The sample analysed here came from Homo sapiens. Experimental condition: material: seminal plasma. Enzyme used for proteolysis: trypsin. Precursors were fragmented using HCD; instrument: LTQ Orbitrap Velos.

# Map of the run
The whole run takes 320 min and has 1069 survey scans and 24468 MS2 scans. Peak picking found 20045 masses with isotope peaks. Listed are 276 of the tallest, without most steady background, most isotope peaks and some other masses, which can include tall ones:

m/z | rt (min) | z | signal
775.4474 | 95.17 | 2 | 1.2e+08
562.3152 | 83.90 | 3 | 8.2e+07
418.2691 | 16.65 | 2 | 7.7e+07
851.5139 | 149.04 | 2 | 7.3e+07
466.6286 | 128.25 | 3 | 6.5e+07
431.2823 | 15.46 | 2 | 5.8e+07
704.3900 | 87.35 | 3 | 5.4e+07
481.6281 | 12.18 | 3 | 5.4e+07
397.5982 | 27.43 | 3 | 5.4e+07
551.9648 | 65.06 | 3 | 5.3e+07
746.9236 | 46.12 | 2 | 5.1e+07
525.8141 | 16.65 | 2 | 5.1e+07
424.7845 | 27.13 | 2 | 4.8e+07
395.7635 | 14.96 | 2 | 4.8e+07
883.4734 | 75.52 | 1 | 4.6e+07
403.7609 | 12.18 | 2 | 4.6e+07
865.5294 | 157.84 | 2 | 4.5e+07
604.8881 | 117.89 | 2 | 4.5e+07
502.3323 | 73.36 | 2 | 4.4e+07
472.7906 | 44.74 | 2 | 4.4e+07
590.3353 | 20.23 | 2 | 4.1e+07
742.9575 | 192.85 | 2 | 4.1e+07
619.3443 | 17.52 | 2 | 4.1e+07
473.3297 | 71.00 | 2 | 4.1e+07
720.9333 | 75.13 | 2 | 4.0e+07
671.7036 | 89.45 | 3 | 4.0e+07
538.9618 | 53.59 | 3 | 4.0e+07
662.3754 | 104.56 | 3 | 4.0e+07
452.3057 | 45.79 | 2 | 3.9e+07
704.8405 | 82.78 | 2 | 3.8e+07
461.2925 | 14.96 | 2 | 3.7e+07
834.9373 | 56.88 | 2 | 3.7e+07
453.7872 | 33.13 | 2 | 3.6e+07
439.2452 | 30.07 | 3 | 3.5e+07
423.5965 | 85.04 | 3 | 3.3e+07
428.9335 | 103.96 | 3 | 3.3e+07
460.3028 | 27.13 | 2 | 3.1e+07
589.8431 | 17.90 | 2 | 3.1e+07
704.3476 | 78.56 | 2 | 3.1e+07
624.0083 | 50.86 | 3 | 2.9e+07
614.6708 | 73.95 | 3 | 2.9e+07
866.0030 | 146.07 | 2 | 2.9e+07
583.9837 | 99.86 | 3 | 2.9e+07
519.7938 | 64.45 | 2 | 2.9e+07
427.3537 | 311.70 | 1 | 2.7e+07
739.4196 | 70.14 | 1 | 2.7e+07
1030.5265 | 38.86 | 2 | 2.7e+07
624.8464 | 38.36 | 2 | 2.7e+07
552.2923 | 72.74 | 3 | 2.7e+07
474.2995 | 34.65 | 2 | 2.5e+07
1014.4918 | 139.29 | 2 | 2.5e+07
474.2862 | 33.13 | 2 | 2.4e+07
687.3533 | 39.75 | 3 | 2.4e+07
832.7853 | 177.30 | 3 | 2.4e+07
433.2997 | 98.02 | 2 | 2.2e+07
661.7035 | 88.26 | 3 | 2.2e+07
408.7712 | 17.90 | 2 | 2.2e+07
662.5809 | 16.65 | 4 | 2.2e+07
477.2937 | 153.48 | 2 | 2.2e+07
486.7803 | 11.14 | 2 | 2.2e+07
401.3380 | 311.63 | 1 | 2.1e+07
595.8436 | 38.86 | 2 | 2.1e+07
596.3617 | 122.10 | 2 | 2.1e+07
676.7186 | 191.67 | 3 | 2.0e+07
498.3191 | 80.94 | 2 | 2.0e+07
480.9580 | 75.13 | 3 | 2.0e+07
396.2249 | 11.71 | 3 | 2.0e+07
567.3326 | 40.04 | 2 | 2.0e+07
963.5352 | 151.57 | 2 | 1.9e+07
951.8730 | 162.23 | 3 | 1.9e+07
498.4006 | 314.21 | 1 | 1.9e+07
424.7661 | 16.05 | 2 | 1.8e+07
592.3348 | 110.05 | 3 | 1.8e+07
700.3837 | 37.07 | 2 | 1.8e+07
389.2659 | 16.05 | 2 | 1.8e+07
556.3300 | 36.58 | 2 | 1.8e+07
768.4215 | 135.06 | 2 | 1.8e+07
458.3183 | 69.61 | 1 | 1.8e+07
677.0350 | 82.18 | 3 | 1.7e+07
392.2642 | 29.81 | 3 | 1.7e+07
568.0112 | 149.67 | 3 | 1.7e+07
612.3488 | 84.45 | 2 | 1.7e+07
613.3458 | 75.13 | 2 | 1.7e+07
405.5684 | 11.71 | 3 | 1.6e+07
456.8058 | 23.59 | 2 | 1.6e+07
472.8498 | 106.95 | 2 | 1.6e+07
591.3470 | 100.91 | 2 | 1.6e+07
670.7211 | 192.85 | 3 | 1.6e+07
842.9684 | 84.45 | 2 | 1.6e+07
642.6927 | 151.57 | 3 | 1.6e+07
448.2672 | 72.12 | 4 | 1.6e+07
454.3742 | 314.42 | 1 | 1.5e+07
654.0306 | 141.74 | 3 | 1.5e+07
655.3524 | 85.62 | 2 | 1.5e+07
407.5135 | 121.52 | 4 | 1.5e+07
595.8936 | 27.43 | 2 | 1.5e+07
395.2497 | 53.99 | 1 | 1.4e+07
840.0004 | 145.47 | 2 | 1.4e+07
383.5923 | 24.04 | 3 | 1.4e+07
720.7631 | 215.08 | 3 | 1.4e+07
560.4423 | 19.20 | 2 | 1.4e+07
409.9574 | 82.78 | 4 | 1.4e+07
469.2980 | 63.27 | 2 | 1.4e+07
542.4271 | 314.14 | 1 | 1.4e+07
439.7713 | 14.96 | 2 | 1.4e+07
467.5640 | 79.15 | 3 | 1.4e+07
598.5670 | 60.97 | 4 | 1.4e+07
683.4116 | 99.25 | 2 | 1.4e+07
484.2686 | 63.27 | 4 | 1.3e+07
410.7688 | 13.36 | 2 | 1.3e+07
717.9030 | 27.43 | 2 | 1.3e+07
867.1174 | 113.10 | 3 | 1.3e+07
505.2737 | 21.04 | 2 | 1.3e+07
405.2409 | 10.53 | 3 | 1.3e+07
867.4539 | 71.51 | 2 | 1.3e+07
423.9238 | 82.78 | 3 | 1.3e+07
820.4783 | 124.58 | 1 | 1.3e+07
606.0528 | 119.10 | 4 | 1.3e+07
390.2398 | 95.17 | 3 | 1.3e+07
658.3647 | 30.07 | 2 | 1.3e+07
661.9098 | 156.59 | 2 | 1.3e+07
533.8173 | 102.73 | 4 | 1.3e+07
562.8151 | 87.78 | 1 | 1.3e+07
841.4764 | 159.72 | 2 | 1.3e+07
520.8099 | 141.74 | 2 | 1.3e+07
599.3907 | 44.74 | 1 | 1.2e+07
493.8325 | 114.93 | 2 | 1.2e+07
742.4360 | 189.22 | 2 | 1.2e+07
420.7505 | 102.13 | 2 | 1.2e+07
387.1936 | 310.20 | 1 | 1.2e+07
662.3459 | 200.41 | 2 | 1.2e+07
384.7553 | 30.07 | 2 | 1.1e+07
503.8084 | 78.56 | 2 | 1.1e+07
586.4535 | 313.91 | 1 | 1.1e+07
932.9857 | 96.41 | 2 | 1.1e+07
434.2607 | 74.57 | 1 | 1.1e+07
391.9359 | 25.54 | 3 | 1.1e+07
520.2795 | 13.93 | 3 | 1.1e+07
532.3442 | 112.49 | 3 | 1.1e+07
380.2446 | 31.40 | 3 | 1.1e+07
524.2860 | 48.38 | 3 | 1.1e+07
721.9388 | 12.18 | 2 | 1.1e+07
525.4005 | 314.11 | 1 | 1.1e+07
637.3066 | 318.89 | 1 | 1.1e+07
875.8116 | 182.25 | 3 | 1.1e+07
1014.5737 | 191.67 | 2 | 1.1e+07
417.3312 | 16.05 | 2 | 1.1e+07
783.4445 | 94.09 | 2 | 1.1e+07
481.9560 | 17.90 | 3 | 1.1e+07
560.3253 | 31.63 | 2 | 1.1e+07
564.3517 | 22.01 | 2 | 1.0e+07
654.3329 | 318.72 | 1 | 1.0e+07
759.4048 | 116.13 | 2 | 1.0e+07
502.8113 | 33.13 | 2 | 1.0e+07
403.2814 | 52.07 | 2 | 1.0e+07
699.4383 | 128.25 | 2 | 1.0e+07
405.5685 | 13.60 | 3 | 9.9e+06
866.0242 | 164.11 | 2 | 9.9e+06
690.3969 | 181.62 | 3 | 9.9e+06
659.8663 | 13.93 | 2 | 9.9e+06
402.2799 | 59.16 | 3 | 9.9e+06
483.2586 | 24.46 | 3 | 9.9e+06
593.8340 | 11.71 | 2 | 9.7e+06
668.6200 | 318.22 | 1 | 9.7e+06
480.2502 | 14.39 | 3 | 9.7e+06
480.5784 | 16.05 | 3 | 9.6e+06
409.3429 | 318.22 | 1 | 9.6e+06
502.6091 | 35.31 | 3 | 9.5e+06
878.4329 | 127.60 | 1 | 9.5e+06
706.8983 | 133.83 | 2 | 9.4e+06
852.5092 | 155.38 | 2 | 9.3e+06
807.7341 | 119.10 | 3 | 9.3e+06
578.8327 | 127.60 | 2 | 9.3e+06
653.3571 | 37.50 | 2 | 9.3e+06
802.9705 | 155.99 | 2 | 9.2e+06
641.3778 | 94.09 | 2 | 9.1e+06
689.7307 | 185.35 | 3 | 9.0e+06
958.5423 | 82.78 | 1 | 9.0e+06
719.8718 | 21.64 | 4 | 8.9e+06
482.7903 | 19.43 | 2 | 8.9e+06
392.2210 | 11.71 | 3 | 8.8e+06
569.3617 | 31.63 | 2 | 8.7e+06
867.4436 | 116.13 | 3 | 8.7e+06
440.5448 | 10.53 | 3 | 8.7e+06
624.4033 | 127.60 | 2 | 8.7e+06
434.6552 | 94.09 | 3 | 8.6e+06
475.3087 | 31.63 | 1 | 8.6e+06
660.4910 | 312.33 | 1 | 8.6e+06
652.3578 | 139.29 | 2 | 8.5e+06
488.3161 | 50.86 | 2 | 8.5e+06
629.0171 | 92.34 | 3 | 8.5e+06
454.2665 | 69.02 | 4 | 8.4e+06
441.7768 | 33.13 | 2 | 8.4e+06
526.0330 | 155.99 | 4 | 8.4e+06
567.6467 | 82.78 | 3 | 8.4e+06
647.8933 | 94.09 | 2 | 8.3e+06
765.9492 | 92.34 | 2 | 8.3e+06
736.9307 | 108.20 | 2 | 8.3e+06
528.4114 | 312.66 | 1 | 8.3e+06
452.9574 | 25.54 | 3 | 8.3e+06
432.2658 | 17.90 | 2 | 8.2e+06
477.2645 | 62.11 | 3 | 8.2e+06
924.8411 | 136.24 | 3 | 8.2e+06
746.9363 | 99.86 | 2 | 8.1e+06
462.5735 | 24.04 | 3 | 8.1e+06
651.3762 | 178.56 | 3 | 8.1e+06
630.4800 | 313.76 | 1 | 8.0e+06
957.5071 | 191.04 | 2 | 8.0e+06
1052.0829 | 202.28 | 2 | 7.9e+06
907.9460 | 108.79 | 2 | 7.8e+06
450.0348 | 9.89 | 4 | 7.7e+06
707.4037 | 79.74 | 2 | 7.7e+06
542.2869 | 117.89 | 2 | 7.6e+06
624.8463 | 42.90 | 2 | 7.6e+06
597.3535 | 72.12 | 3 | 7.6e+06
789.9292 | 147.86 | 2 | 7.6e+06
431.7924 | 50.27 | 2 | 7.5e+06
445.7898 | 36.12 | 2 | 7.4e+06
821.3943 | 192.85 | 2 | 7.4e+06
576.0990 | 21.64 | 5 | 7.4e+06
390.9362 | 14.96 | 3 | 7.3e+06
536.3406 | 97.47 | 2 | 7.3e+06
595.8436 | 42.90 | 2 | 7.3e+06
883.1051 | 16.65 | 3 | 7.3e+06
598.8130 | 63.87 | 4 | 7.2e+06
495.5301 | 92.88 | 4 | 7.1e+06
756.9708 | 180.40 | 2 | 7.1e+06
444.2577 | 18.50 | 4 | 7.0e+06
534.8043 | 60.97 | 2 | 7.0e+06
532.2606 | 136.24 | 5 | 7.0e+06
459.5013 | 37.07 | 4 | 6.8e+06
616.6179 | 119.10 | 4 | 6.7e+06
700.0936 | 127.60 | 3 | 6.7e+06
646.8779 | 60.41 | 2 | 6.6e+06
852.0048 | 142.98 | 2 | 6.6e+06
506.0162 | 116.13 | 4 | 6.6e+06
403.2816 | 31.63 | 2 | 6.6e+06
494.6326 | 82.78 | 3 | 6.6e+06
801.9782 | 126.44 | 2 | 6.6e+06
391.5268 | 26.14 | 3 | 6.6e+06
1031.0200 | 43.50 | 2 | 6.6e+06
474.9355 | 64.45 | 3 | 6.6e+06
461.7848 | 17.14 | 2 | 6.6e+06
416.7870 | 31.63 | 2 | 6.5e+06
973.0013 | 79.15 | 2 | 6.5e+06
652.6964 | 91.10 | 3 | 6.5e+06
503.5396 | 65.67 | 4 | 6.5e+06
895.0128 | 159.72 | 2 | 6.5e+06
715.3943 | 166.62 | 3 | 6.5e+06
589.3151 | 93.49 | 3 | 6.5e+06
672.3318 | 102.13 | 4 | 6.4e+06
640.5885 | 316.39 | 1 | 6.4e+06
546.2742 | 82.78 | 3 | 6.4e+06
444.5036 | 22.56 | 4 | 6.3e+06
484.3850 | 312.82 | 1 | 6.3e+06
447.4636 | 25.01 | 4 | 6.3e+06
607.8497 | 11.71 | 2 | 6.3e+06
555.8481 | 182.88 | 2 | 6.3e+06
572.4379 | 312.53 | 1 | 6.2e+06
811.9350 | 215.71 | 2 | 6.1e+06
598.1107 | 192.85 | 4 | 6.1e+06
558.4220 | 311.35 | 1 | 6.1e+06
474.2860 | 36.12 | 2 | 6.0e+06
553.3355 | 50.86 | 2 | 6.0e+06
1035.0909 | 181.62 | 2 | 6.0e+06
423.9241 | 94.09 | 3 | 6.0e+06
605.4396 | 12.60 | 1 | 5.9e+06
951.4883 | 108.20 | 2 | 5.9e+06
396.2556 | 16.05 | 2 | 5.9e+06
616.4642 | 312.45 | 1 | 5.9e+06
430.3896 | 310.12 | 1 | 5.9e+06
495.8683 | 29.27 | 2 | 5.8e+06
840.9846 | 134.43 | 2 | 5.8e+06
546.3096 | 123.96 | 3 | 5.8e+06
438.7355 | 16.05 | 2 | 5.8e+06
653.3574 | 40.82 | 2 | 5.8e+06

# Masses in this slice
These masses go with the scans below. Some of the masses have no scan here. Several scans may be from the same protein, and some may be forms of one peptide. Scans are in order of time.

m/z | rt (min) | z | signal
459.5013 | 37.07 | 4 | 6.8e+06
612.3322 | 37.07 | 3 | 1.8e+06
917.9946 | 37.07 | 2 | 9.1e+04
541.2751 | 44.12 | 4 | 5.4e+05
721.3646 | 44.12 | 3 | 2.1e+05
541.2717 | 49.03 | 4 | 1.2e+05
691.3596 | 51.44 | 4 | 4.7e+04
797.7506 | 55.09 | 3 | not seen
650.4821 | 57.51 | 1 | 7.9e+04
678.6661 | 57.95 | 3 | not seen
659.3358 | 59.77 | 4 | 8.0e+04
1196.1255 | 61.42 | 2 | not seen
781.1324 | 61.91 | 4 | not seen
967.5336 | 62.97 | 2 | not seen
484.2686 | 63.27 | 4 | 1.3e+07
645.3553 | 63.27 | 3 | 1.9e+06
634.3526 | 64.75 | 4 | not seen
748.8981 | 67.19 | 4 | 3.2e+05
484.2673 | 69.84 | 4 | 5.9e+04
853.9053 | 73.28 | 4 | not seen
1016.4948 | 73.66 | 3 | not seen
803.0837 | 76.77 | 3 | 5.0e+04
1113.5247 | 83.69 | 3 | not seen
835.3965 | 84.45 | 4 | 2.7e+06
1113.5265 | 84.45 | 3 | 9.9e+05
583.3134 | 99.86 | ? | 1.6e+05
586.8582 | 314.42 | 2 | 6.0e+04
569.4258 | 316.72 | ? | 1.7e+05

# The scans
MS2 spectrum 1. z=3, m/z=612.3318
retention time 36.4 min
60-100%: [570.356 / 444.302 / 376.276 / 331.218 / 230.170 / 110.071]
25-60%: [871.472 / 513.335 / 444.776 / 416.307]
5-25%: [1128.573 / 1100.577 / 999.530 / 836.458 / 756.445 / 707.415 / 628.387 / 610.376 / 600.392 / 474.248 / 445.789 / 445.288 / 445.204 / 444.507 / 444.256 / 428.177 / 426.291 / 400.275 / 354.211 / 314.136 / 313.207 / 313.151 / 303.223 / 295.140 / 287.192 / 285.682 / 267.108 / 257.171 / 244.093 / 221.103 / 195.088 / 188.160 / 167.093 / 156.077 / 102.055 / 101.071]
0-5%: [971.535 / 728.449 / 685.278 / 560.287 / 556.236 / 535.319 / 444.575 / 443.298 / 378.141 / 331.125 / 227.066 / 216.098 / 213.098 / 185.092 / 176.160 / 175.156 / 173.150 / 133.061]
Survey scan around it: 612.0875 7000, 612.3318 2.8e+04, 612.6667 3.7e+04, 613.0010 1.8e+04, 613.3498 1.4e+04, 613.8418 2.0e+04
Interpretation: [TMT6plex]-TIPSQDQEHGHK[TMT6plex] - near certain, 99%
Protein: Semenogelin-2 (SEMG2, Q02383)
Annotation: Imm-Q = 101.071; Imm-E = 102.055; Imm-H = 110.071; int. HG-CO = 167.093; int. PS = 185.092; int. HG = 195.088; int. SQ = 216.098; intact tag = 230.170; int. QD = 244.093; y2^2 = 257.171; int. EH = 267.108; y3^2 = 285.682; int. PSQ-H2O = 295.140; a1 = 303.223; int. PSQ = 313.151; int. SQD = 331.125; b1 = 331.218; y4^2 = 354.211; y1 = 376.276; a2 = 416.307; b2-H2O = 426.291; int. PSQD = 428.177; b2 = 444.302; y6-NH3^2 = 474.248; y2 = 513.335; int. PSQDQ = 556.236; y3 = 570.356; a4 = 600.392; b4-H2O = 610.376; b4 = 628.387; int. PSQDQE = 685.278; y4 = 707.415; a5 = 728.449; b5 = 756.445; y5 = 836.458; b6 = 871.472; a7 = 971.535; b7 = 999.530; a8 = 1100.577; b8 = 1128.573

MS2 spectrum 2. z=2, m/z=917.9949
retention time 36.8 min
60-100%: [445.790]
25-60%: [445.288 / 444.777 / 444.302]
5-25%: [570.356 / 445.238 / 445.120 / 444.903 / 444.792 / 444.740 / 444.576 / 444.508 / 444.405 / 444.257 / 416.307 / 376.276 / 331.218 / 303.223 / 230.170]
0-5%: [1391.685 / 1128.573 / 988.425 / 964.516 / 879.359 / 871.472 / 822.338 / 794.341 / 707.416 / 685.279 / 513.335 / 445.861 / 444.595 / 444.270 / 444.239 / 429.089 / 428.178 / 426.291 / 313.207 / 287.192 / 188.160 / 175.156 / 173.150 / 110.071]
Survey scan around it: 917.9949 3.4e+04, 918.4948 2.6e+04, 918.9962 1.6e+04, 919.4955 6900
Same neutral mass as scan 1, at another charge and at about the same time. The peaks in common include that scan's b1, b2, b6, b8, y1, y2, y3 and y4.
Interpretation: [TMT6plex]-TIPSQDQEHGHK[TMT6plex] - near certain, 99%
Protein: Semenogelin-2 (SEMG2, Q02383)
Annotation: Imm-H = 110.071; intact tag = 230.170; a1 = 303.223; b1 = 331.218; y1 = 376.276; a2 = 416.307; b2-H2O = 426.291; int. PSQD = 428.178; b2 = 444.302; y2 = 513.335; y3 = 570.356; int. PSQDQE = 685.279; y4 = 707.416; b6 = 871.472; y6 = 964.516; b8 = 1128.573; y10 = 1391.685

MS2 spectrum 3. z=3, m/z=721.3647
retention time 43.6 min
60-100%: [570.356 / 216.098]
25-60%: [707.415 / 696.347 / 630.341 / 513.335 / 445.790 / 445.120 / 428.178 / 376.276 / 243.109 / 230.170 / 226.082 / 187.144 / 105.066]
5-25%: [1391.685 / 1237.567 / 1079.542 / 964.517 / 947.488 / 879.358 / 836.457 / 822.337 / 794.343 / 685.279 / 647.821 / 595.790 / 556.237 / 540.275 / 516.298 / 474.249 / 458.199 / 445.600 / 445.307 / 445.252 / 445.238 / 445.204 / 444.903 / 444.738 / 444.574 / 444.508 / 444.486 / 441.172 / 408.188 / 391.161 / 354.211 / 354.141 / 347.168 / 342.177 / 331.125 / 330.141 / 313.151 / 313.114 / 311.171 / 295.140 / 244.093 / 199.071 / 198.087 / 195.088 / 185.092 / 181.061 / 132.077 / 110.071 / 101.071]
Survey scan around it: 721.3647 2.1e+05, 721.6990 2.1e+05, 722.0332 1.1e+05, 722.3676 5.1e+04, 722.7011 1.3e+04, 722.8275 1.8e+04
Against scan 2, this peptide measures about 327.10 Da heavier. The peaks in common include that scan's y1, y2, y3, y4, y6 and y10.
Interpretation: SQNQVTIPSQDQEHGHK[TMT6plex] - near certain, 99%
Protein: Semenogelin-2 (SEMG2, Q02383)
Annotation: Imm-Q = 101.071; Imm-H = 110.071; int. PS = 185.092; int. HG = 195.088; b2-H2O = 198.087; b2-NH3 = 199.071; b2 = 216.098; intact tag = 230.170; int. QN = 243.109; int. QD = 244.093; int. PSQ-H2O = 295.140; b3-NH3 = 313.114; int. PSQ = 313.151; b3 = 330.141; int. SQD = 331.125; int. NQV = 342.177; y4^2 = 354.211; y1 = 376.276; int. PSQD = 428.178; b4-NH3 = 441.172; b4 = 458.199; y6-NH3^2 = 474.249; y2 = 513.335; y7^2 = 540.275; int. PSQDQ = 556.237; y3 = 570.356; y8-NH3^2 = 595.790; y9^2 = 647.821; int. PSQDQE = 685.279; y10^2 = 696.347; y4 = 707.415; y5 = 836.457; y6-NH3 = 947.488; y6 = 964.517; y7 = 1079.542; y10 = 1391.685

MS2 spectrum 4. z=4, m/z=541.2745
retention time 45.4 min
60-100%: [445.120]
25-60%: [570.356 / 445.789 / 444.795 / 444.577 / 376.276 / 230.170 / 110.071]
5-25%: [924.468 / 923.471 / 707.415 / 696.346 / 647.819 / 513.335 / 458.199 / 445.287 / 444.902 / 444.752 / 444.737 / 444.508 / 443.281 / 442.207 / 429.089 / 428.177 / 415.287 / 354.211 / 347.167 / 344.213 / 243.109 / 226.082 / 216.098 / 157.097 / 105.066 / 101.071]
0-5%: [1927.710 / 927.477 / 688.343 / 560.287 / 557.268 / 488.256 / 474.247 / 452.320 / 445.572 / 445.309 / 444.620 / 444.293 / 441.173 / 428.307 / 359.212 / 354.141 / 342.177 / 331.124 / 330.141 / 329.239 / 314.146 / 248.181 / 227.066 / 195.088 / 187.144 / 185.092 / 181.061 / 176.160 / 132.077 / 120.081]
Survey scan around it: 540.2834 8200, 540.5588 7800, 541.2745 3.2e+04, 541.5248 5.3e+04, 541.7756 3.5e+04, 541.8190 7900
The same neutral mass as scan 3, at another charge, but 2 min later. The peaks in common include that scan's b4, y1, y2, y3, y4, y4^2, y9^2 and y10^2.
Interpretation: SQNQVTIPSQDQEHGHK[TMT6plex] - near certain, 99%
Protein: Semenogelin-2 (SEMG2, Q02383)
Annotation: Imm-Q = 101.071; Imm-H = 110.071; b2 = 216.098; intact tag = 230.170; b3 = 330.141; int. SQD = 331.124; int. NQV = 342.177; y4^2 = 354.211; y1 = 376.276; int. PSQD = 428.177; b4-NH3 = 441.173; b4 = 458.199; y6-NH3^2 = 474.247; y2 = 513.335; b5 = 557.268; y3 = 570.356; y9^2 = 647.819; y10^2 = 696.346; y4 = 707.415

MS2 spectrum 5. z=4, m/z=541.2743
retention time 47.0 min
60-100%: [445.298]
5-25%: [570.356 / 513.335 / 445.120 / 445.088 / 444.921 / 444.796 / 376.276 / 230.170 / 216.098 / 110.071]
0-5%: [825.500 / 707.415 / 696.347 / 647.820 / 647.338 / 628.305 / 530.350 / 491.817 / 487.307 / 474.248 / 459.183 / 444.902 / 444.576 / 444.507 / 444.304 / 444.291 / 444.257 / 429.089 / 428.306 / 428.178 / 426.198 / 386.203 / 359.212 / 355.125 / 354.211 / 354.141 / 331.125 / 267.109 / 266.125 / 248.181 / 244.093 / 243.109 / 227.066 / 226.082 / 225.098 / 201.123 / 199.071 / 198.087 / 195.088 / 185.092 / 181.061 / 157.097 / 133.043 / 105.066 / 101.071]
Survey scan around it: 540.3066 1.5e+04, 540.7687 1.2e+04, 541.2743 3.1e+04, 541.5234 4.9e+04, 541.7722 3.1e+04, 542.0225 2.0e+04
Same precursor as scan 4, but 2 min later. Shared peaks include that scan's b2, y1, y2, y3, y4, y4^2, y9^2 and y10^2.
Interpretation: SQNQVTIPSQDQEHGHK[TMT6plex] - very likely, 90%
Protein: Semenogelin-2 (SEMG2, Q02383)
Annotation: Imm-Q = 101.071; Imm-H = 110.071; b2-H2O = 198.087; b2-NH3 = 199.071; b2 = 216.098; intact tag = 230.170; int. SQD = 331.125; y4^2 = 354.211; y1 = 376.276; int. PSQD = 428.178; int. SQDQ = 459.183; y6-NH3^2 = 474.248; y2 = 513.335; y3 = 570.356; y9^2 = 647.820; y10^2 = 696.347; y4 = 707.415

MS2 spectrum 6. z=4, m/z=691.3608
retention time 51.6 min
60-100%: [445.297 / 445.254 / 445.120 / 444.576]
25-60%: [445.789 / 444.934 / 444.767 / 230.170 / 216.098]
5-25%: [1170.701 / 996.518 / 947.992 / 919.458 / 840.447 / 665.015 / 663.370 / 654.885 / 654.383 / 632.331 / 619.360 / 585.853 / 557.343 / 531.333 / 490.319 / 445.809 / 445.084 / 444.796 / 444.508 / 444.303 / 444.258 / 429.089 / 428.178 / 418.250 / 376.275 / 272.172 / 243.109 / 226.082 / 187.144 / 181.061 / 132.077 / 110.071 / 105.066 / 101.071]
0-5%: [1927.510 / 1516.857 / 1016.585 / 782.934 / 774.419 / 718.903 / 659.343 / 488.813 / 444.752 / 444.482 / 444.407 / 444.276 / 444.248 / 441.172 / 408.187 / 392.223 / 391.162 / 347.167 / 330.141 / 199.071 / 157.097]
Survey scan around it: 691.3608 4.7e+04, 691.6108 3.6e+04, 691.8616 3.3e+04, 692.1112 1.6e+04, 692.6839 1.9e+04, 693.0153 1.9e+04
Compared with scan 3, this peptide measures about 600.34 Da heavier. Recurring here: that scan's b2, b3 and y1. Shifted by that mass, divided by the ion's charge: scan 3's y3 to 1170.701 (y6 here), y4^2 to 654.383 (y7^2 here), y7^2 to 840.447 (y10^2 here), y9^2 to 947.992 (y12^2 here), y10^2 to 996.518 (y13^2 here).
Interpretation: SQNQVTIPSQDQEHGHK[TMT6plex]ENK[TMT6plex] - near certain, 99%
Protein: Semenogelin-2 (SEMG2, Q02383)
Annotation: Imm-Q = 101.071; Imm-H = 110.071; b2-NH3 = 199.071; b2 = 216.098; intact tag = 230.170; b3 = 330.141; y1 = 376.275; b4-NH3 = 441.172; y4^2 = 488.813; y2 = 490.319; y5^2 = 557.343; y6^2 = 585.853; y3 = 619.360; y12^3 = 632.331; y7^2 = 654.383; y7^2 M+1 = 654.885; y8^2 = 718.903; y9-NH3^2 = 774.419; y9^2 = 782.934; y10^2 = 840.447; y12^2 = 947.992; y13^2 = 996.518; y6 = 1170.701

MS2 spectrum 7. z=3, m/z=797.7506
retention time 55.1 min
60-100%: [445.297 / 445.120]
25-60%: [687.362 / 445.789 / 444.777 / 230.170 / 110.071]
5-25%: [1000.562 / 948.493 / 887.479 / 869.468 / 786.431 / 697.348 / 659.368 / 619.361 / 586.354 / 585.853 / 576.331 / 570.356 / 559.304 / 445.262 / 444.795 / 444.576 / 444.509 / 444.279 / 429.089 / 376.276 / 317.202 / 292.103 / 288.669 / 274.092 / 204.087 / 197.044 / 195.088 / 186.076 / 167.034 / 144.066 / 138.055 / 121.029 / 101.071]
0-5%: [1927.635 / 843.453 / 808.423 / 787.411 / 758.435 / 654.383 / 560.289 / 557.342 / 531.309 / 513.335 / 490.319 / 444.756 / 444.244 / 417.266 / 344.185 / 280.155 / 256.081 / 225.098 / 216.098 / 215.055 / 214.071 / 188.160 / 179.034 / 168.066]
Relative to scan 3, this peptide measures about 229.16 Da heavier. The peaks in common include that scan's y1, y2 and y3. Shifted by that mass: that scan's b2 to 445.262, b3 to 559.304, b4 to 687.362.
Interpretation: [TMT6plex]-SQNQVTIPSQDQEHGHK[TMT6plex] - near certain, 99%
Protein: Semenogelin-2 (SEMG2, Q02383)
Annotation: Imm-Q = 101.071; Imm-H = 110.071; intact tag = 230.170; b1 = 317.202; y1 = 376.276; a2 = 417.266; b2 = 445.262; y2 = 513.335; a3 = 531.309; b3 = 559.304; y3 = 570.356; a4 = 659.368; b4 = 687.362; a5 = 758.435; b5 = 786.431; b6-H2O = 869.468; b6 = 887.479; b7 = 1000.562

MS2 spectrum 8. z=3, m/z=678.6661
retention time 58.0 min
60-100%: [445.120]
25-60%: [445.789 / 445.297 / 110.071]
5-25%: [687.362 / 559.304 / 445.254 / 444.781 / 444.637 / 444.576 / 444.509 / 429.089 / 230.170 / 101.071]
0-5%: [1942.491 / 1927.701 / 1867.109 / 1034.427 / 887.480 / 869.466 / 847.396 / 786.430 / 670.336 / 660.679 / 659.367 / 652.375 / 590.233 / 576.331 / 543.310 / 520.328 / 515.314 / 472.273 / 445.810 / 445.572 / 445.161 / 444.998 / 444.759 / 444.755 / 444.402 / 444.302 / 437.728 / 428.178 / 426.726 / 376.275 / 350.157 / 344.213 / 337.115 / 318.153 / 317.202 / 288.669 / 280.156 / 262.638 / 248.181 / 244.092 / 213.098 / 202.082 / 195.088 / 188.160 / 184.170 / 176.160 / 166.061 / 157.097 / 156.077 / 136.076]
Compared with scan 7, the neutral mass is about 357.25 Da lighter. The peaks in common include that scan's b1, b3, b4, b5 and b6. Shifted by that mass: scan 7's y2 to 156.077 (y1 here), y3 to 213.098 (y2 here).
Interpretation: [TMT6plex]-SQNQVTIPSQDQEHGH - near certain, 99%
Protein: Semenogelin-2 (SEMG2, Q02383)
Annotation: Imm-Q = 101.071; Imm-H = 110.071; y1 = 156.077; y2-H2O = 195.088; y2 = 213.098; intact tag = 230.170; b1 = 317.202; y3 = 350.157; int. PSQD = 428.178; b3 = 559.304; y5-NH3 = 590.233; a4 = 659.367; b4-NH3 = 670.336; b4 = 687.362; b5 = 786.430; b6-H2O = 869.466; b6 = 887.480; y9 = 1034.427

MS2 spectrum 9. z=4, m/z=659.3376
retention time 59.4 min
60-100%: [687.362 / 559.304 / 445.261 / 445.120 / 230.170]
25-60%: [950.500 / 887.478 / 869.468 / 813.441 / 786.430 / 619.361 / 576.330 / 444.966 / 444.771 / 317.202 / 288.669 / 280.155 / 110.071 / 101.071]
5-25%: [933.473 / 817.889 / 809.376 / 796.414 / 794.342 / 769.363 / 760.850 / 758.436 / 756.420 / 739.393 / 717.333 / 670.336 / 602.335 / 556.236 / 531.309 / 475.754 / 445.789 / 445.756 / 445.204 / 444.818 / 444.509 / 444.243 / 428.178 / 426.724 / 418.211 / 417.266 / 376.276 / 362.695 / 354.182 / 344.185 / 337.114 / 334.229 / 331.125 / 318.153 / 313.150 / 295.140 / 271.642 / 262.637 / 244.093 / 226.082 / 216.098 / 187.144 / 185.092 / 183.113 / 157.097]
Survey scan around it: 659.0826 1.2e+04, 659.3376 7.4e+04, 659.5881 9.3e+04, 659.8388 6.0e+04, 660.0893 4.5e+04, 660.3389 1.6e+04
Relative to scan 7, this peptide measures about 243.09 Da heavier. Recurring here: scan 7's b1, b2, b3, b4, b5 and b6. Shifted by that mass: scan 7's y1 to 619.361 (y3 here), y2 to 756.420 (y4 here), y3 to 813.441 (y5 here).
Interpretation: [TMT6plex]-SQNQVTIPSQDQEHGHK[TMT6plex]EN - near certain, 99%
Protein: Semenogelin-2 (SEMG2, Q02383)
Annotation: Imm-Q = 101.071; Imm-H = 110.071; int. PS-CO = 157.097; int. PS = 185.092; int. SQ = 216.098; intact tag = 230.170; y2-H2O = 244.093; int. PSQ-H2O = 295.140; int. PSQ = 313.150; b1 = 317.202; int. SQD = 331.125; a2 = 417.266; int. PSQD = 428.178; b2 = 445.261; y6^2 = 475.754; a3 = 531.309; int. PSQDQ = 556.236; b3 = 559.304; y3-NH3 = 602.335; y3 = 619.361; b4-NH3 = 670.336; b4 = 687.362; y10-NH3^2 = 717.333; y4-NH3 = 739.393; y4 = 756.420; a5 = 758.436; y11-NH3^2 = 760.850; y11^2 = 769.363; b5 = 786.430; y5-NH3 = 796.414; y12-NH3^2 = 809.376; y5 = 813.441; y12^2 = 817.889; b6-H2O = 869.468; b6 = 887.478; y6-NH3 = 933.473; y6 = 950.500

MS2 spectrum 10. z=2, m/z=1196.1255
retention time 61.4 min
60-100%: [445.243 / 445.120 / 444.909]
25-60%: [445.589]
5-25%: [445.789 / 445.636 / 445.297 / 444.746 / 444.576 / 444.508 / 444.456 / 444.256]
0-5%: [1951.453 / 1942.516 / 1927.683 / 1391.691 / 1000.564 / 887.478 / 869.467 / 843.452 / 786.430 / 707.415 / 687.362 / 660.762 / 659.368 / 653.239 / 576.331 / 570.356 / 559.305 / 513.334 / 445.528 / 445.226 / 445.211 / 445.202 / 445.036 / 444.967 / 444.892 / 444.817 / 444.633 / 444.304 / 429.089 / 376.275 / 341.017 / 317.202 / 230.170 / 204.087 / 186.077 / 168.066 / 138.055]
Same neutral mass as scan 7, in a different charge state, but 6 min later. Recurring here: scan 7's b3, b4, b5, b6, b7, y1, y2 and y3.
Interpretation: [TMT6plex]-SQNQVTIPSQDQEHGHK[TMT6plex] - very likely, 90%
Protein: Semenogelin-2 (SEMG2, Q02383)
Annotation: intact tag = 230.170; b1 = 317.202; y1 = 376.275; y2 = 513.334; b3 = 559.305; y3 = 570.356; a4 = 659.368; b4 = 687.362; y4 = 707.415; b5 = 786.430; b6-H2O = 869.467; b6 = 887.478; b7 = 1000.564; y10 = 1391.691

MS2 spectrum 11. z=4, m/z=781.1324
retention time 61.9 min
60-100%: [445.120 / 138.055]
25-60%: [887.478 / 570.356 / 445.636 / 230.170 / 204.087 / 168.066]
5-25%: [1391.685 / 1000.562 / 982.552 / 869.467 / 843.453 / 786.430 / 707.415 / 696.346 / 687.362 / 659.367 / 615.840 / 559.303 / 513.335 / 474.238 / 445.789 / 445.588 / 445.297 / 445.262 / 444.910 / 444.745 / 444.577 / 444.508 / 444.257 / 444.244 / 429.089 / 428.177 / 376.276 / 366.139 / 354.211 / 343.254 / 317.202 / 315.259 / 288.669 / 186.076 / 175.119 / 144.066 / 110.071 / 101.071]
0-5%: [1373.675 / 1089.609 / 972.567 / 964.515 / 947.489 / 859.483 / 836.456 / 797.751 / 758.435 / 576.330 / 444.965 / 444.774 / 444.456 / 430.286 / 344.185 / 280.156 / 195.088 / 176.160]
Interpretation: [TMT6plex]-SQNQVTIPSQDQEHGHK[TMT6plex] with O-linked sugar of composition HexNAc2Hex2 (+730.264 Da) (unlocalised) - very likely, 90%
Protein: Semenogelin-2 (SEMG2, Q02383)
Annotation: Imm-Q = 101.071; Imm-H = 110.071; oxonium HexNAc fragment = 138.055; oxonium HexNAc fragment = 144.066; oxonium HexNAc-2H2O = 168.066; oxonium HexNAc-H2O = 186.076; int. HG = 195.088; oxonium HexNAc = 204.087; intact tag = 230.170; b1 = 317.202; y4^2 = 354.211; oxonium HexHexNAc = 366.139; y1 = 376.276; int. PSQD = 428.177; b2 = 445.262; y2 = 513.335; b3 = 559.303; y3 = 570.356; a4 = 659.367; b4 = 687.362; y10^2 = 696.346; y4 = 707.415; a5 = 758.435; b5 = 786.430; Y0^3 = 797.751; y5 = 836.456; a6 = 859.483; b6-H2O = 869.467; b6 = 887.478; y6-NH3 = 947.489; y6 = 964.515; a7 = 972.567; b7-H2O = 982.552; b7 = 1000.562; y10-H2O = 1373.675; y10 = 1391.685

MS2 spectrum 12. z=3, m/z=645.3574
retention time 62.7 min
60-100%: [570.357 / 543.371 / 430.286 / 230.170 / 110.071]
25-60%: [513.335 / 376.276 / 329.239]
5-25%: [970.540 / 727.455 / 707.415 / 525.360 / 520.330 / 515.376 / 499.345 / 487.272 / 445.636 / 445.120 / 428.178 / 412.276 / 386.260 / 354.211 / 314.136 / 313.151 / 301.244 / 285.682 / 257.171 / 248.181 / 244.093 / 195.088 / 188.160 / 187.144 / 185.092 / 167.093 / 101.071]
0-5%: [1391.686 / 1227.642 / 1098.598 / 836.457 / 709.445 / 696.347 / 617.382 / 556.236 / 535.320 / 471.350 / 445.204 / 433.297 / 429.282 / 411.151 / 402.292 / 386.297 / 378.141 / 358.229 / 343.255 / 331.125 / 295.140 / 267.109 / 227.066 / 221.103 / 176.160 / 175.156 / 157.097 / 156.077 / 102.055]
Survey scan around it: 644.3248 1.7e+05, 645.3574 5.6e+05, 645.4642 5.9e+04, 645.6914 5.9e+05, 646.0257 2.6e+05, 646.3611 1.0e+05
Compared with scan 2, this peptide measures about 99.08 Da heavier. The peaks in common include that scan's y1, y2, y3, y4 and y10. Shifted by that mass: that scan's b1 to 430.286 (b2 here), b2 to 543.371 (b3 here), b6 to 970.540 (b7 here), b8 to 1227.642 (b9 here).
Interpretation: [TMT6plex]-VTIPSQDQEHGHK[TMT6plex] - near certain, 99%
Protein: Semenogelin-2 (SEMG2, Q02383)
Annotation: Imm-Q = 101.071; Imm-E = 102.055; Imm-H = 110.071; int. PS-CO = 157.097; int. HG-CO = 167.093; int. PS = 185.092; int. HG = 195.088; intact tag = 230.170; int. QD = 244.093; y2^2 = 257.171; int. EH = 267.109; y3^2 = 285.682; int. PSQ-H2O = 295.140; a1 = 301.244; int. PSQ = 313.151; b1 = 329.239; int. SQD = 331.125; y4^2 = 354.211; y1 = 376.276; a2 = 402.292; b2-H2O = 412.276; int. PSQD = 428.178; b2 = 430.286; y2 = 513.335; a3 = 515.376; b3-H2O = 525.360; b3 = 543.371; int. PSQDQ = 556.236; y3 = 570.357; y10^2 = 696.347; y4 = 707.415; b5-H2O = 709.445; b5 = 727.455; y5 = 836.457; b7 = 970.540; b8 = 1098.598; b9 = 1227.642; y10 = 1391.686

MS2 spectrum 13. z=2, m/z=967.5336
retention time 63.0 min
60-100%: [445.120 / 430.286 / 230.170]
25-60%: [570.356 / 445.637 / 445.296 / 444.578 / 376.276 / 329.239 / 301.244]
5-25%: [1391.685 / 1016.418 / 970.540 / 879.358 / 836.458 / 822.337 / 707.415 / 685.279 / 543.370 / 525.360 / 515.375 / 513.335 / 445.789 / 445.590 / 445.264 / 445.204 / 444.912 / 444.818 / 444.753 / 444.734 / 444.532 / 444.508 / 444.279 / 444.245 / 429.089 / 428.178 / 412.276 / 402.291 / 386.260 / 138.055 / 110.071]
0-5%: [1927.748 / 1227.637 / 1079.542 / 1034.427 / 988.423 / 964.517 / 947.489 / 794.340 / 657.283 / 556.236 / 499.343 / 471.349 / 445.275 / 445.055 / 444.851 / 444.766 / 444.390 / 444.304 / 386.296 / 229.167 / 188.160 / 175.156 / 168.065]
Same neutral mass as scan 12, at another charge and at about the same time. Recurring here: scan 12's b7, b9, y1, y2, y3, y4, y5 and y10.
Interpretation: [TMT6plex]-VTIPSQDQEHGHK[TMT6plex] - very likely, 90%
Protein: Semenogelin-2 (SEMG2, Q02383)
Annotation: Imm-H = 110.071; intact tag = 230.170; a1 = 301.244; b1 = 329.239; y1 = 376.276; a2 = 402.291; b2-H2O = 412.276; int. PSQD = 428.178; b2 = 430.286; y2 = 513.335; a3 = 515.375; b3-H2O = 525.360; b3 = 543.370; int. PSQDQ = 556.236; y3 = 570.356; int. PSQDQE = 685.279; y4 = 707.415; y5 = 836.458; y6-NH3 = 947.489; y6 = 964.517; b7 = 970.540; y7 = 1079.542; b9 = 1227.637; y10 = 1391.685

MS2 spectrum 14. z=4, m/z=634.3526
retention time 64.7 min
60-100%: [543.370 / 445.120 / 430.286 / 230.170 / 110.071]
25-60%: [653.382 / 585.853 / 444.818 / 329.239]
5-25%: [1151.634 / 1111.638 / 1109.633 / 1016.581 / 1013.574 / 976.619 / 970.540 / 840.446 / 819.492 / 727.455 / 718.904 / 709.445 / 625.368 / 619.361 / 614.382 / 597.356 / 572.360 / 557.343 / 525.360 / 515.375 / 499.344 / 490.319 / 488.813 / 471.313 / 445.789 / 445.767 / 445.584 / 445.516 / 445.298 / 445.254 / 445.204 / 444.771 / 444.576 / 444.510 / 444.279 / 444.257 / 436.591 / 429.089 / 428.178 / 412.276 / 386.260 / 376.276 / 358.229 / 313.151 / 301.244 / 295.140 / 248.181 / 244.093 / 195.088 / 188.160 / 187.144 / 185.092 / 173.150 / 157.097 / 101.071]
Against scan 6, the neutral mass is about 228.03 Da lighter. The peaks in common include scan 6's y1, y2, y3, y4^2, y5^2, y6^2, y8^2 and y10^2.
Interpretation: [TMT6plex]-VTIPSQDQEHGHK[TMT6plex]ENK[TMT6plex] - near certain, 99%
Protein: Semenogelin-2 (SEMG2, Q02383)
Annotation: Imm-Q = 101.071; Imm-H = 110.071; int. PS-CO = 157.097; int. PS = 185.092; int. HG = 195.088; intact tag = 230.170; int. QD = 244.093; int. PSQ-H2O = 295.140; a1 = 301.244; int. PSQ = 313.151; b1 = 329.239; y1 = 376.276; b2-H2O = 412.276; int. PSQD = 428.178; b2 = 430.286; y7^3 = 436.591; y4^2 = 488.813; y2 = 490.319; a3 = 515.375; b3-H2O = 525.360; b3 = 543.370; y5^2 = 557.343; y6^2 = 585.853; y3 = 619.361; b5-H2O = 709.445; y8^2 = 718.904; b5 = 727.455; y10^2 = 840.446; b7 = 970.540; y4 = 976.619

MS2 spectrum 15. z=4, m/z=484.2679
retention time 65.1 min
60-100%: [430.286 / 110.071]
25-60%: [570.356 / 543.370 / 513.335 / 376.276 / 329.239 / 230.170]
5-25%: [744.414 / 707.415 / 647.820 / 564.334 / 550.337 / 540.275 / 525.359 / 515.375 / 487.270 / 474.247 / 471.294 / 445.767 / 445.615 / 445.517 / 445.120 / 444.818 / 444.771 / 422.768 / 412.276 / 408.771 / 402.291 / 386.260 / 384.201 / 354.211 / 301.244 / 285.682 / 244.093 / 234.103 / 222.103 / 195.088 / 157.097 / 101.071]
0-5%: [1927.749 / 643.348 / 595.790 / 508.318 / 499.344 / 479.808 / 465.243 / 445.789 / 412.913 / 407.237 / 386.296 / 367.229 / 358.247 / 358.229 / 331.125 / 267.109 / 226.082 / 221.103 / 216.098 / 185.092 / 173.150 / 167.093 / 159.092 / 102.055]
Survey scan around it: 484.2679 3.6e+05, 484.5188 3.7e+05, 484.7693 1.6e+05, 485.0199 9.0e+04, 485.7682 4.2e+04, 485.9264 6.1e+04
Same neutral mass as scan 12, in a different charge state, but 2 min later. Shared peaks include that scan's b2, b3, y1, y2, y3, y3^2, y4 and y4^2.
Interpretation: [TMT6plex]-VTIPSQDQEHGHK[TMT6plex] - near certain, 99%
Protein: Semenogelin-2 (SEMG2, Q02383)
Annotation: Imm-Q = 101.071; Imm-E = 102.055; Imm-H = 110.071; int. PS-CO = 157.097; int. HG-CO = 167.093; int. PS = 185.092; int. HG = 195.088; int. SQ = 216.098; intact tag = 230.170; int. QD = 244.093; int. EH = 267.109; y3^2 = 285.682; a1 = 301.244; b1 = 329.239; int. SQD = 331.125; y4^2 = 354.211; y1 = 376.276; a2 = 402.291; b2-H2O = 412.276; b2 = 430.286; y6-NH3^2 = 474.247; y2 = 513.335; a3 = 515.375; b3-H2O = 525.359; y7^2 = 540.275; b3 = 543.370; y3 = 570.356; y8-NH3^2 = 595.790; y9^2 = 647.820; y4 = 707.415

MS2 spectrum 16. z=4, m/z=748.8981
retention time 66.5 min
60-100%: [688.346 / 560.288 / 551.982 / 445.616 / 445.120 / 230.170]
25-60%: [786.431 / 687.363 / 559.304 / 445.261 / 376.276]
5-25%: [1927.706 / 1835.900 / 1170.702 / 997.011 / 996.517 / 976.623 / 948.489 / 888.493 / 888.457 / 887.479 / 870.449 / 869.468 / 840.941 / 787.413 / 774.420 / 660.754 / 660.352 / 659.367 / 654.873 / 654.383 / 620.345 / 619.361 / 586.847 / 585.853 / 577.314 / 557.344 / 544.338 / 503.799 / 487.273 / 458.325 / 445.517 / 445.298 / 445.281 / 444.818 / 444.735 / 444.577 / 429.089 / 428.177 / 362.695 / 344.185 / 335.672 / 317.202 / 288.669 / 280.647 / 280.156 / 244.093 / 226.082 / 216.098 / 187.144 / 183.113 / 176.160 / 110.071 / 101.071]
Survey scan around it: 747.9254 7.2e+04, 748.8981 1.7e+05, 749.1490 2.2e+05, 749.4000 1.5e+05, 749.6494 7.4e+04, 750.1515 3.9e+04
Relative to scan 6, this peptide measures about 230.15 Da heavier. Recurring here: scan 6's y1, y3, y5^2, y6, y6^2 and y7^2.
Interpretation: [TMT6plex]-SQNQVTIPSQDQ[Deamidated]EHGHK[TMT6plex]ENK[TMT6plex] - likely, 80% / [TMT6plex]-SQNQVTIPSQ[Deamidated]DQEHGHK[TMT6plex]ENK[TMT6plex] - long shot, 10%
Too few site-determining ions to place the modification firmly.
Protein: Semenogelin-2 (SEMG2, Q02383)
Annotation, assuming the first: Imm-Q = 101.071; Imm-H = 110.071; intact tag = 230.170; b1 = 317.202; y1 = 376.276; int. PSQD = 428.177; b2 = 445.261; y5^2 = 557.344; b3 = 559.304; y6^2 = 585.853; y3 = 619.361; y7^2 = 654.383; a4 = 659.367; b4 = 687.363; y9-H2O^2 = 774.420; b5 = 786.431; y10^2 = 840.941; b6-H2O = 869.468; b6-NH3 = 870.449; b6 = 887.479; y12^2 = 948.489; y4 = 976.623; y13^2 = 997.011; y6 = 1170.702

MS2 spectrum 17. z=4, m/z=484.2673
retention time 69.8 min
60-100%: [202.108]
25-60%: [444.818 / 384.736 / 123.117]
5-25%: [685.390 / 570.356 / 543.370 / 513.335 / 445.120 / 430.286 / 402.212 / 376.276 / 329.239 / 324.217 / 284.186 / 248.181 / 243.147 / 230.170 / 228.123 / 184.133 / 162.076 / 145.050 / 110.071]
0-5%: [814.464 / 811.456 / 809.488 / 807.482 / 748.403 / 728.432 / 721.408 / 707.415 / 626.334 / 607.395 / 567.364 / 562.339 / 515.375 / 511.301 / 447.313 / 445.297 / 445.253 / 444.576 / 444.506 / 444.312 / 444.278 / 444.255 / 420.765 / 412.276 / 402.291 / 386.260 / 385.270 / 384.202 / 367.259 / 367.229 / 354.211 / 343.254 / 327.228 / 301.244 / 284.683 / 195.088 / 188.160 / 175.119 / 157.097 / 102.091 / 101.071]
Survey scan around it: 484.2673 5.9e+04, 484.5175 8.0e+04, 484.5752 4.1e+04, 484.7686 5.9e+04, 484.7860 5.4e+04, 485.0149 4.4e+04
The same precursor as scan 15, but 5 min later. The peaks in common include scan 15's b1, b2, b3, y1, y2, y3, y4 and y4^2.
Interpretation: [TMT6plex]-VTIPSQDQEHGHK[TMT6plex] - near certain, 99%
Protein: Semenogelin-2 (SEMG2, Q02383)
Annotation: Imm-Q = 101.071; Imm-H = 110.071; intact tag = 230.170; a1 = 301.244; b1 = 329.239; y4^2 = 354.211; y1 = 376.276; y12^4 = 402.212; a2 = 402.291; b2-H2O = 412.276; b2 = 430.286; y2 = 513.335; a3 = 515.375; b3 = 543.370; y3 = 570.356; y4 = 707.415

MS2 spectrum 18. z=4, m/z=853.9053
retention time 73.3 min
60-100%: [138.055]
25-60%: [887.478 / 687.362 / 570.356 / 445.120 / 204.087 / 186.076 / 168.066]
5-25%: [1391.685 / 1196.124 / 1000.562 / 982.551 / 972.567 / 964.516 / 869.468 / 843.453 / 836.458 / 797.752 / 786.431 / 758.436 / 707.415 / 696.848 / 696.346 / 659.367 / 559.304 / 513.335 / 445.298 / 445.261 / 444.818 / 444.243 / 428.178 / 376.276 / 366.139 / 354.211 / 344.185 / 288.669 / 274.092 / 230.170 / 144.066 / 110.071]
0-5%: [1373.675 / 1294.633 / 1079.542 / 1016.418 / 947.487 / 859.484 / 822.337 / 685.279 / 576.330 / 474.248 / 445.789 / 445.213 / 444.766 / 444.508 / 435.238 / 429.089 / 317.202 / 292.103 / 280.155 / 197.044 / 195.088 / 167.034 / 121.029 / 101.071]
Interpretation: [TMT6plex]-SQNQVTIPSQDQEHGHK[TMT6plex], carrying O-linked sugar of composition HexNAc2Hex2NeuAc1 (+1021.360 Da) at an undetermined site - very likely, 90%
Protein: Semenogelin-2 (SEMG2, Q02383)
Annotation: Imm-Q = 101.071; Imm-H = 110.071; oxonium HexNAc fragment = 138.055; oxonium HexNAc fragment = 144.066; oxonium HexNAc-2H2O = 168.066; oxonium HexNAc-H2O = 186.076; int. HG = 195.088; oxonium HexNAc = 204.087; intact tag = 230.170; oxonium NeuAc-H2O = 274.092; oxonium NeuAc = 292.103; b1 = 317.202; y4^2 = 354.211; oxonium HexHexNAc = 366.139; y1 = 376.276; int. PSQD = 428.178; b2 = 445.261; y6-NH3^2 = 474.248; y2 = 513.335; b3 = 559.304; y3 = 570.356; a4 = 659.367; int. PSQDQE = 685.279; b4 = 687.362; y10^2 = 696.346; y10^2 M+1 = 696.848; y4 = 707.415; a5 = 758.436; b5 = 786.431; Y0^3 = 797.752; y5 = 836.458; a6 = 859.484; b6-H2O = 869.468; b6 = 887.478; y6-NH3 = 947.487; y6 = 964.516; a7 = 972.567; b7-H2O = 982.551; b7 = 1000.562; y7 = 1079.542; Y0^2 = 1196.124; y9 = 1294.633; y10-H2O = 1373.675; y10 = 1391.685

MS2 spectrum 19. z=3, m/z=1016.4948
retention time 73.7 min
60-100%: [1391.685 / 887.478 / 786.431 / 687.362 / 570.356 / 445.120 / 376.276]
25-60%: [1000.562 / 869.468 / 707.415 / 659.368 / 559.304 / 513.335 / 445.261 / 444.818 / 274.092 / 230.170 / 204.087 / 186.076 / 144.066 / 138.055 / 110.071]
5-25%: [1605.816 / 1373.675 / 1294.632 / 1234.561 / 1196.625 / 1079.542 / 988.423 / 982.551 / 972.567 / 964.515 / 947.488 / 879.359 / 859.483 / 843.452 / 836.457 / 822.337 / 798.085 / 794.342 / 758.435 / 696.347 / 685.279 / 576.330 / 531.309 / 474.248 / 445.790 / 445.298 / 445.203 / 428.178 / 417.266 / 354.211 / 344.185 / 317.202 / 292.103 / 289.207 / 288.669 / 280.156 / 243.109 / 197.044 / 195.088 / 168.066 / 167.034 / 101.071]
Interpretation: no reliable match

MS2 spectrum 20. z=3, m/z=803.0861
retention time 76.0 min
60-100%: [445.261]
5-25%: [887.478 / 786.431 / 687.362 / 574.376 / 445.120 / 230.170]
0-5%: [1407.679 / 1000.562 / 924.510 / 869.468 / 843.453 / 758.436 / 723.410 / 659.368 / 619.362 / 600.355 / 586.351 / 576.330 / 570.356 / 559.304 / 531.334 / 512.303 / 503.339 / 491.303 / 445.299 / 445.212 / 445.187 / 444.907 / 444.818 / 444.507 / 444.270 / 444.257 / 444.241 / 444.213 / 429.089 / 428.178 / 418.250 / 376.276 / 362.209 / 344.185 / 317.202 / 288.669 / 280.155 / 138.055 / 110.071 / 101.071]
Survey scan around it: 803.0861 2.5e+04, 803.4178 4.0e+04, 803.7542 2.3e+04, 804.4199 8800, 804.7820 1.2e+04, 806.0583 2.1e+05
Compared with scan 10, this peptide measures about 16.00 Da heavier. Recurring here: that scan's b1, b3, b4, b5, b6, b7 and y1. Moved by the same mass: that scan's y3 to 586.351, y4 to 723.410, y10 to 1407.679.
Interpretation: [TMT6plex]-SQNQVTIPSQDQEHGH[Oxidation]K[TMT6plex] - toss-up, 55% / [TMT6plex]-SQNQVTIPSQDQEH[Oxidation]GHK[TMT6plex] - long shot, 20%
Too few site-determining ions to place the modification firmly.
Protein: Semenogelin-2 (SEMG2, Q02383), if the peptide is right
Annotation, assuming the first: Imm-Q = 101.071; Imm-H = 110.071; intact tag = 230.170; b1 = 317.202; y4^2 = 362.209; y1 = 376.276; int. PSQD = 428.178; b2 = 445.261; y2-NH3 = 512.303; b3 = 559.304; y3 = 586.351; a4 = 659.368; b4 = 687.362; y4 = 723.410; a5 = 758.436; b5 = 786.431; b6-H2O = 869.468; b6 = 887.478; b7 = 1000.562; y10 = 1407.679

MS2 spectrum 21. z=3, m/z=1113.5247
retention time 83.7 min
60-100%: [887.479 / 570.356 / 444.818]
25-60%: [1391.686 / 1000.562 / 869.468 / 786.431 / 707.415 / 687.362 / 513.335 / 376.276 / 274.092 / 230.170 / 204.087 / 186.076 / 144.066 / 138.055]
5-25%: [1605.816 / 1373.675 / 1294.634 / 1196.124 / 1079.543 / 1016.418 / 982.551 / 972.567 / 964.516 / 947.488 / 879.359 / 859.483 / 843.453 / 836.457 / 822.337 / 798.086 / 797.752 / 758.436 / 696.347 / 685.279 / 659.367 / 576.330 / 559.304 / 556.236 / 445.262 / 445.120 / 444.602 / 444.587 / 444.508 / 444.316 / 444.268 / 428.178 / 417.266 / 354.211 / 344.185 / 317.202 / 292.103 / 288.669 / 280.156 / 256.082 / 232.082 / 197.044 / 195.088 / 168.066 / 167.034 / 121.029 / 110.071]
Interpretation: [TMT6plex]-SQNQVTIPSQDQEHGHK[TMT6plex] with O-linked sugar of composition HexNAc1Hex1NeuAc2 (+947.323 Da); the site is not settled - very likely, 90%
Protein: Semenogelin-2 (SEMG2, Q02383)
Annotation: Imm-H = 110.071; oxonium HexNAc fragment = 138.055; oxonium HexNAc fragment = 144.066; oxonium HexNAc-2H2O = 168.066; oxonium HexNAc-H2O = 186.076; int. HG = 195.088; oxonium HexNAc = 204.087; intact tag = 230.170; oxonium NeuAc-H2O = 274.092; oxonium NeuAc = 292.103; b1 = 317.202; y4^2 = 354.211; y1 = 376.276; a2 = 417.266; int. PSQD = 428.178; b2 = 445.262; y2 = 513.335; int. PSQDQ = 556.236; b3 = 559.304; y3 = 570.356; a4 = 659.367; int. PSQDQE = 685.279; b4 = 687.362; y10^2 = 696.347; y4 = 707.415; a5 = 758.436; b5 = 786.431; Y0^3 = 797.752; Y0^3 M+1 = 798.086; y5 = 836.457; a6 = 859.483; b6-H2O = 869.468; b6 = 887.479; y6-NH3 = 947.488; y6 = 964.516; a7 = 972.567; b7-H2O = 982.551; b7 = 1000.562; y7 = 1079.543; Y0^2 = 1196.124; y9 = 1294.634; y10-H2O = 1373.675; y10 = 1391.686; y12 = 1605.816

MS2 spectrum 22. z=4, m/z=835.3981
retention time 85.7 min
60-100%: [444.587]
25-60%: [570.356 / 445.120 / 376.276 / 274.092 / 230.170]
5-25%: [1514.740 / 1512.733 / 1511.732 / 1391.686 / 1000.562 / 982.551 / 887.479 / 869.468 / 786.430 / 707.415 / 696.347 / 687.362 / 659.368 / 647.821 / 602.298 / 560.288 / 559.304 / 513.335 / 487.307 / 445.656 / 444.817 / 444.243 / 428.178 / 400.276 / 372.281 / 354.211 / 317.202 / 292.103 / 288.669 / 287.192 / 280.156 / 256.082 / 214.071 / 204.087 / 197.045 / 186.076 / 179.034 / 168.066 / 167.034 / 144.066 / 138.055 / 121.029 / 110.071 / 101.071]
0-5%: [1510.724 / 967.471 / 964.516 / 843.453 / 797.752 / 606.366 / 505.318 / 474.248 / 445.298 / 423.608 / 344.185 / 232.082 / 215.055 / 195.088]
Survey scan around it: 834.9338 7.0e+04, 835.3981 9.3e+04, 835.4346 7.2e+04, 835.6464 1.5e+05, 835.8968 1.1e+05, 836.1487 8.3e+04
Interpretation: [TMT6plex]-SQNQVTIPSQDQEHGHK[TMT6plex] and O-linked sugar of composition HexNAc1Hex1NeuAc2 (+947.323 Da), position not fixed by the fragments - very likely, 90%
Protein: Semenogelin-2 (SEMG2, Q02383)
Annotation: Imm-Q = 101.071; Imm-H = 110.071; oxonium HexNAc fragment = 138.055; oxonium HexNAc fragment = 144.066; oxonium HexNAc-2H2O = 168.066; oxonium HexNAc-H2O = 186.076; int. HG = 195.088; oxonium HexNAc = 204.087; intact tag = 230.170; oxonium NeuAc-H2O = 274.092; oxonium NeuAc = 292.103; b1 = 317.202; y4^2 = 354.211; y1 = 376.276; int. PSQD = 428.178; y6-NH3^2 = 474.248; y2 = 513.335; b3 = 559.304; y3 = 570.356; y9^2 = 647.821; a4 = 659.368; b4 = 687.362; y10^2 = 696.347; y4 = 707.415; b5 = 786.430; Y0^3 = 797.752; b6-H2O = 869.468; b6 = 887.479; y6 = 964.516; b7-H2O = 982.551; b7 = 1000.562; y10 = 1391.686

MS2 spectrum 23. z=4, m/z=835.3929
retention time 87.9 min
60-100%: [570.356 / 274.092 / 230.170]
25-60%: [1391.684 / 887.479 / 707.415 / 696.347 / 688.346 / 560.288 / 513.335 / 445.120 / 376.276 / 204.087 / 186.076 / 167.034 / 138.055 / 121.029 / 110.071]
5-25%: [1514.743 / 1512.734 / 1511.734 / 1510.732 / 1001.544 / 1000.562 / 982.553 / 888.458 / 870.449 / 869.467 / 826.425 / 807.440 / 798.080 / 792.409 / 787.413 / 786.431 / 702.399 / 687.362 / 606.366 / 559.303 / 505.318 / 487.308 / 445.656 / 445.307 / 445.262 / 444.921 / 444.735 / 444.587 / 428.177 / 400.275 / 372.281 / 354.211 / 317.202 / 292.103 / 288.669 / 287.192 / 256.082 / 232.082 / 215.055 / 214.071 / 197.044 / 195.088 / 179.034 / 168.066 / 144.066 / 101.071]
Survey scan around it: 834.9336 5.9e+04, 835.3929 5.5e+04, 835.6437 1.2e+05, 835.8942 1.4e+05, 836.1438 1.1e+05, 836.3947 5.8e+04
Interpretation: unknown

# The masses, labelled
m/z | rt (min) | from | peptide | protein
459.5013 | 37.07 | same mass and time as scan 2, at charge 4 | [TMT6plex]-TIPSQDQEHGHK[TMT6plex] | SEMG2
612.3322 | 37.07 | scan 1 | [TMT6plex]-TIPSQDQEHGHK[TMT6plex] | SEMG2
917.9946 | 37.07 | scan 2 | [TMT6plex]-TIPSQDQEHGHK[TMT6plex] | SEMG2
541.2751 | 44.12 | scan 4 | SQNQVTIPSQDQEHGHK[TMT6plex] | SEMG2
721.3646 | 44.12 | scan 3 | SQNQVTIPSQDQEHGHK[TMT6plex] | SEMG2
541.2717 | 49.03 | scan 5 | SQNQVTIPSQDQEHGHK[TMT6plex] | SEMG2
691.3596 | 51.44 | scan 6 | SQNQVTIPSQDQEHGHK[TMT6plex]ENK[TMT6plex] | SEMG2
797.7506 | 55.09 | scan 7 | [TMT6plex]-SQNQVTIPSQDQEHGHK[TMT6plex] | SEMG2
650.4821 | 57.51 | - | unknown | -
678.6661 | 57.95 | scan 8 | [TMT6plex]-SQNQVTIPSQDQEHGH | SEMG2
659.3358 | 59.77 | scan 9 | [TMT6plex]-SQNQVTIPSQDQEHGHK[TMT6plex]EN | SEMG2
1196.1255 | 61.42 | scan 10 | [TMT6plex]-SQNQVTIPSQDQEHGHK[TMT6plex] | SEMG2
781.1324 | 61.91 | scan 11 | [TMT6plex]-SQNQVTIPSQDQEHGHK[TMT6plex] plus O-linked sugar of composition HexNAc2Hex2 (+730.264 Da), site not determined | SEMG2
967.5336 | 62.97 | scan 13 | [TMT6plex]-VTIPSQDQEHGHK[TMT6plex] | SEMG2
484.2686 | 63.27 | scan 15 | [TMT6plex]-VTIPSQDQEHGHK[TMT6plex] | SEMG2
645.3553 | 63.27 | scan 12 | [TMT6plex]-VTIPSQDQEHGHK[TMT6plex] | SEMG2
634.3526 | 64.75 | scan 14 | [TMT6plex]-VTIPSQDQEHGHK[TMT6plex]ENK[TMT6plex] | SEMG2
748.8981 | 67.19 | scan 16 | [TMT6plex]-SQNQVTIPSQDQ[Deamidated]EHGHK[TMT6plex]ENK[TMT6plex] (site uncertain) | SEMG2
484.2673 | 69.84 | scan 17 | [TMT6plex]-VTIPSQDQEHGHK[TMT6plex] | SEMG2
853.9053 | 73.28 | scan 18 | [TMT6plex]-SQNQVTIPSQDQEHGHK[TMT6plex] with O-linked sugar of composition HexNAc2Hex2NeuAc1 (+1021.360 Da) (unlocalised) | SEMG2
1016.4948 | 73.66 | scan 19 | unknown | -
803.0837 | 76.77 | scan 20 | [TMT6plex]-SQNQVTIPSQDQEHGH[Oxidation]K[TMT6plex] (uncertain) | SEMG2, if the peptide is right
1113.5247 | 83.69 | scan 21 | [TMT6plex]-SQNQVTIPSQDQEHGHK[TMT6plex] plus O-linked sugar of composition HexNAc1Hex1NeuAc2 (+947.323 Da), site not determined | SEMG2
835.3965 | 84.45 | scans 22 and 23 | [TMT6plex]-SQNQVTIPSQDQEHGHK[TMT6plex] with O-linked sugar of composition HexNAc1Hex1NeuAc2 (+947.323 Da); the site is not settled | SEMG2
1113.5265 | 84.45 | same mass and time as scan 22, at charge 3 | [TMT6plex]-SQNQVTIPSQDQEHGHK[TMT6plex], carrying O-linked sugar of composition HexNAc1Hex1NeuAc2 (+947.323 Da) at an undetermined site | SEMG2
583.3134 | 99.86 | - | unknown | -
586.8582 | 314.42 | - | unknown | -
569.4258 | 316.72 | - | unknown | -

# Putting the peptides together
- Scans 1, 2, 3, 4, 5, 6, 7, 8, 9, 10, 11, 12, 13, 14, 15, 16, 17, 18, 21 and 22: 7 peptides of Semenogelin-2 (SEMG2, Q02383). These scans cover residues 446-465 of its 582 residues. Scan 20 may belong here too.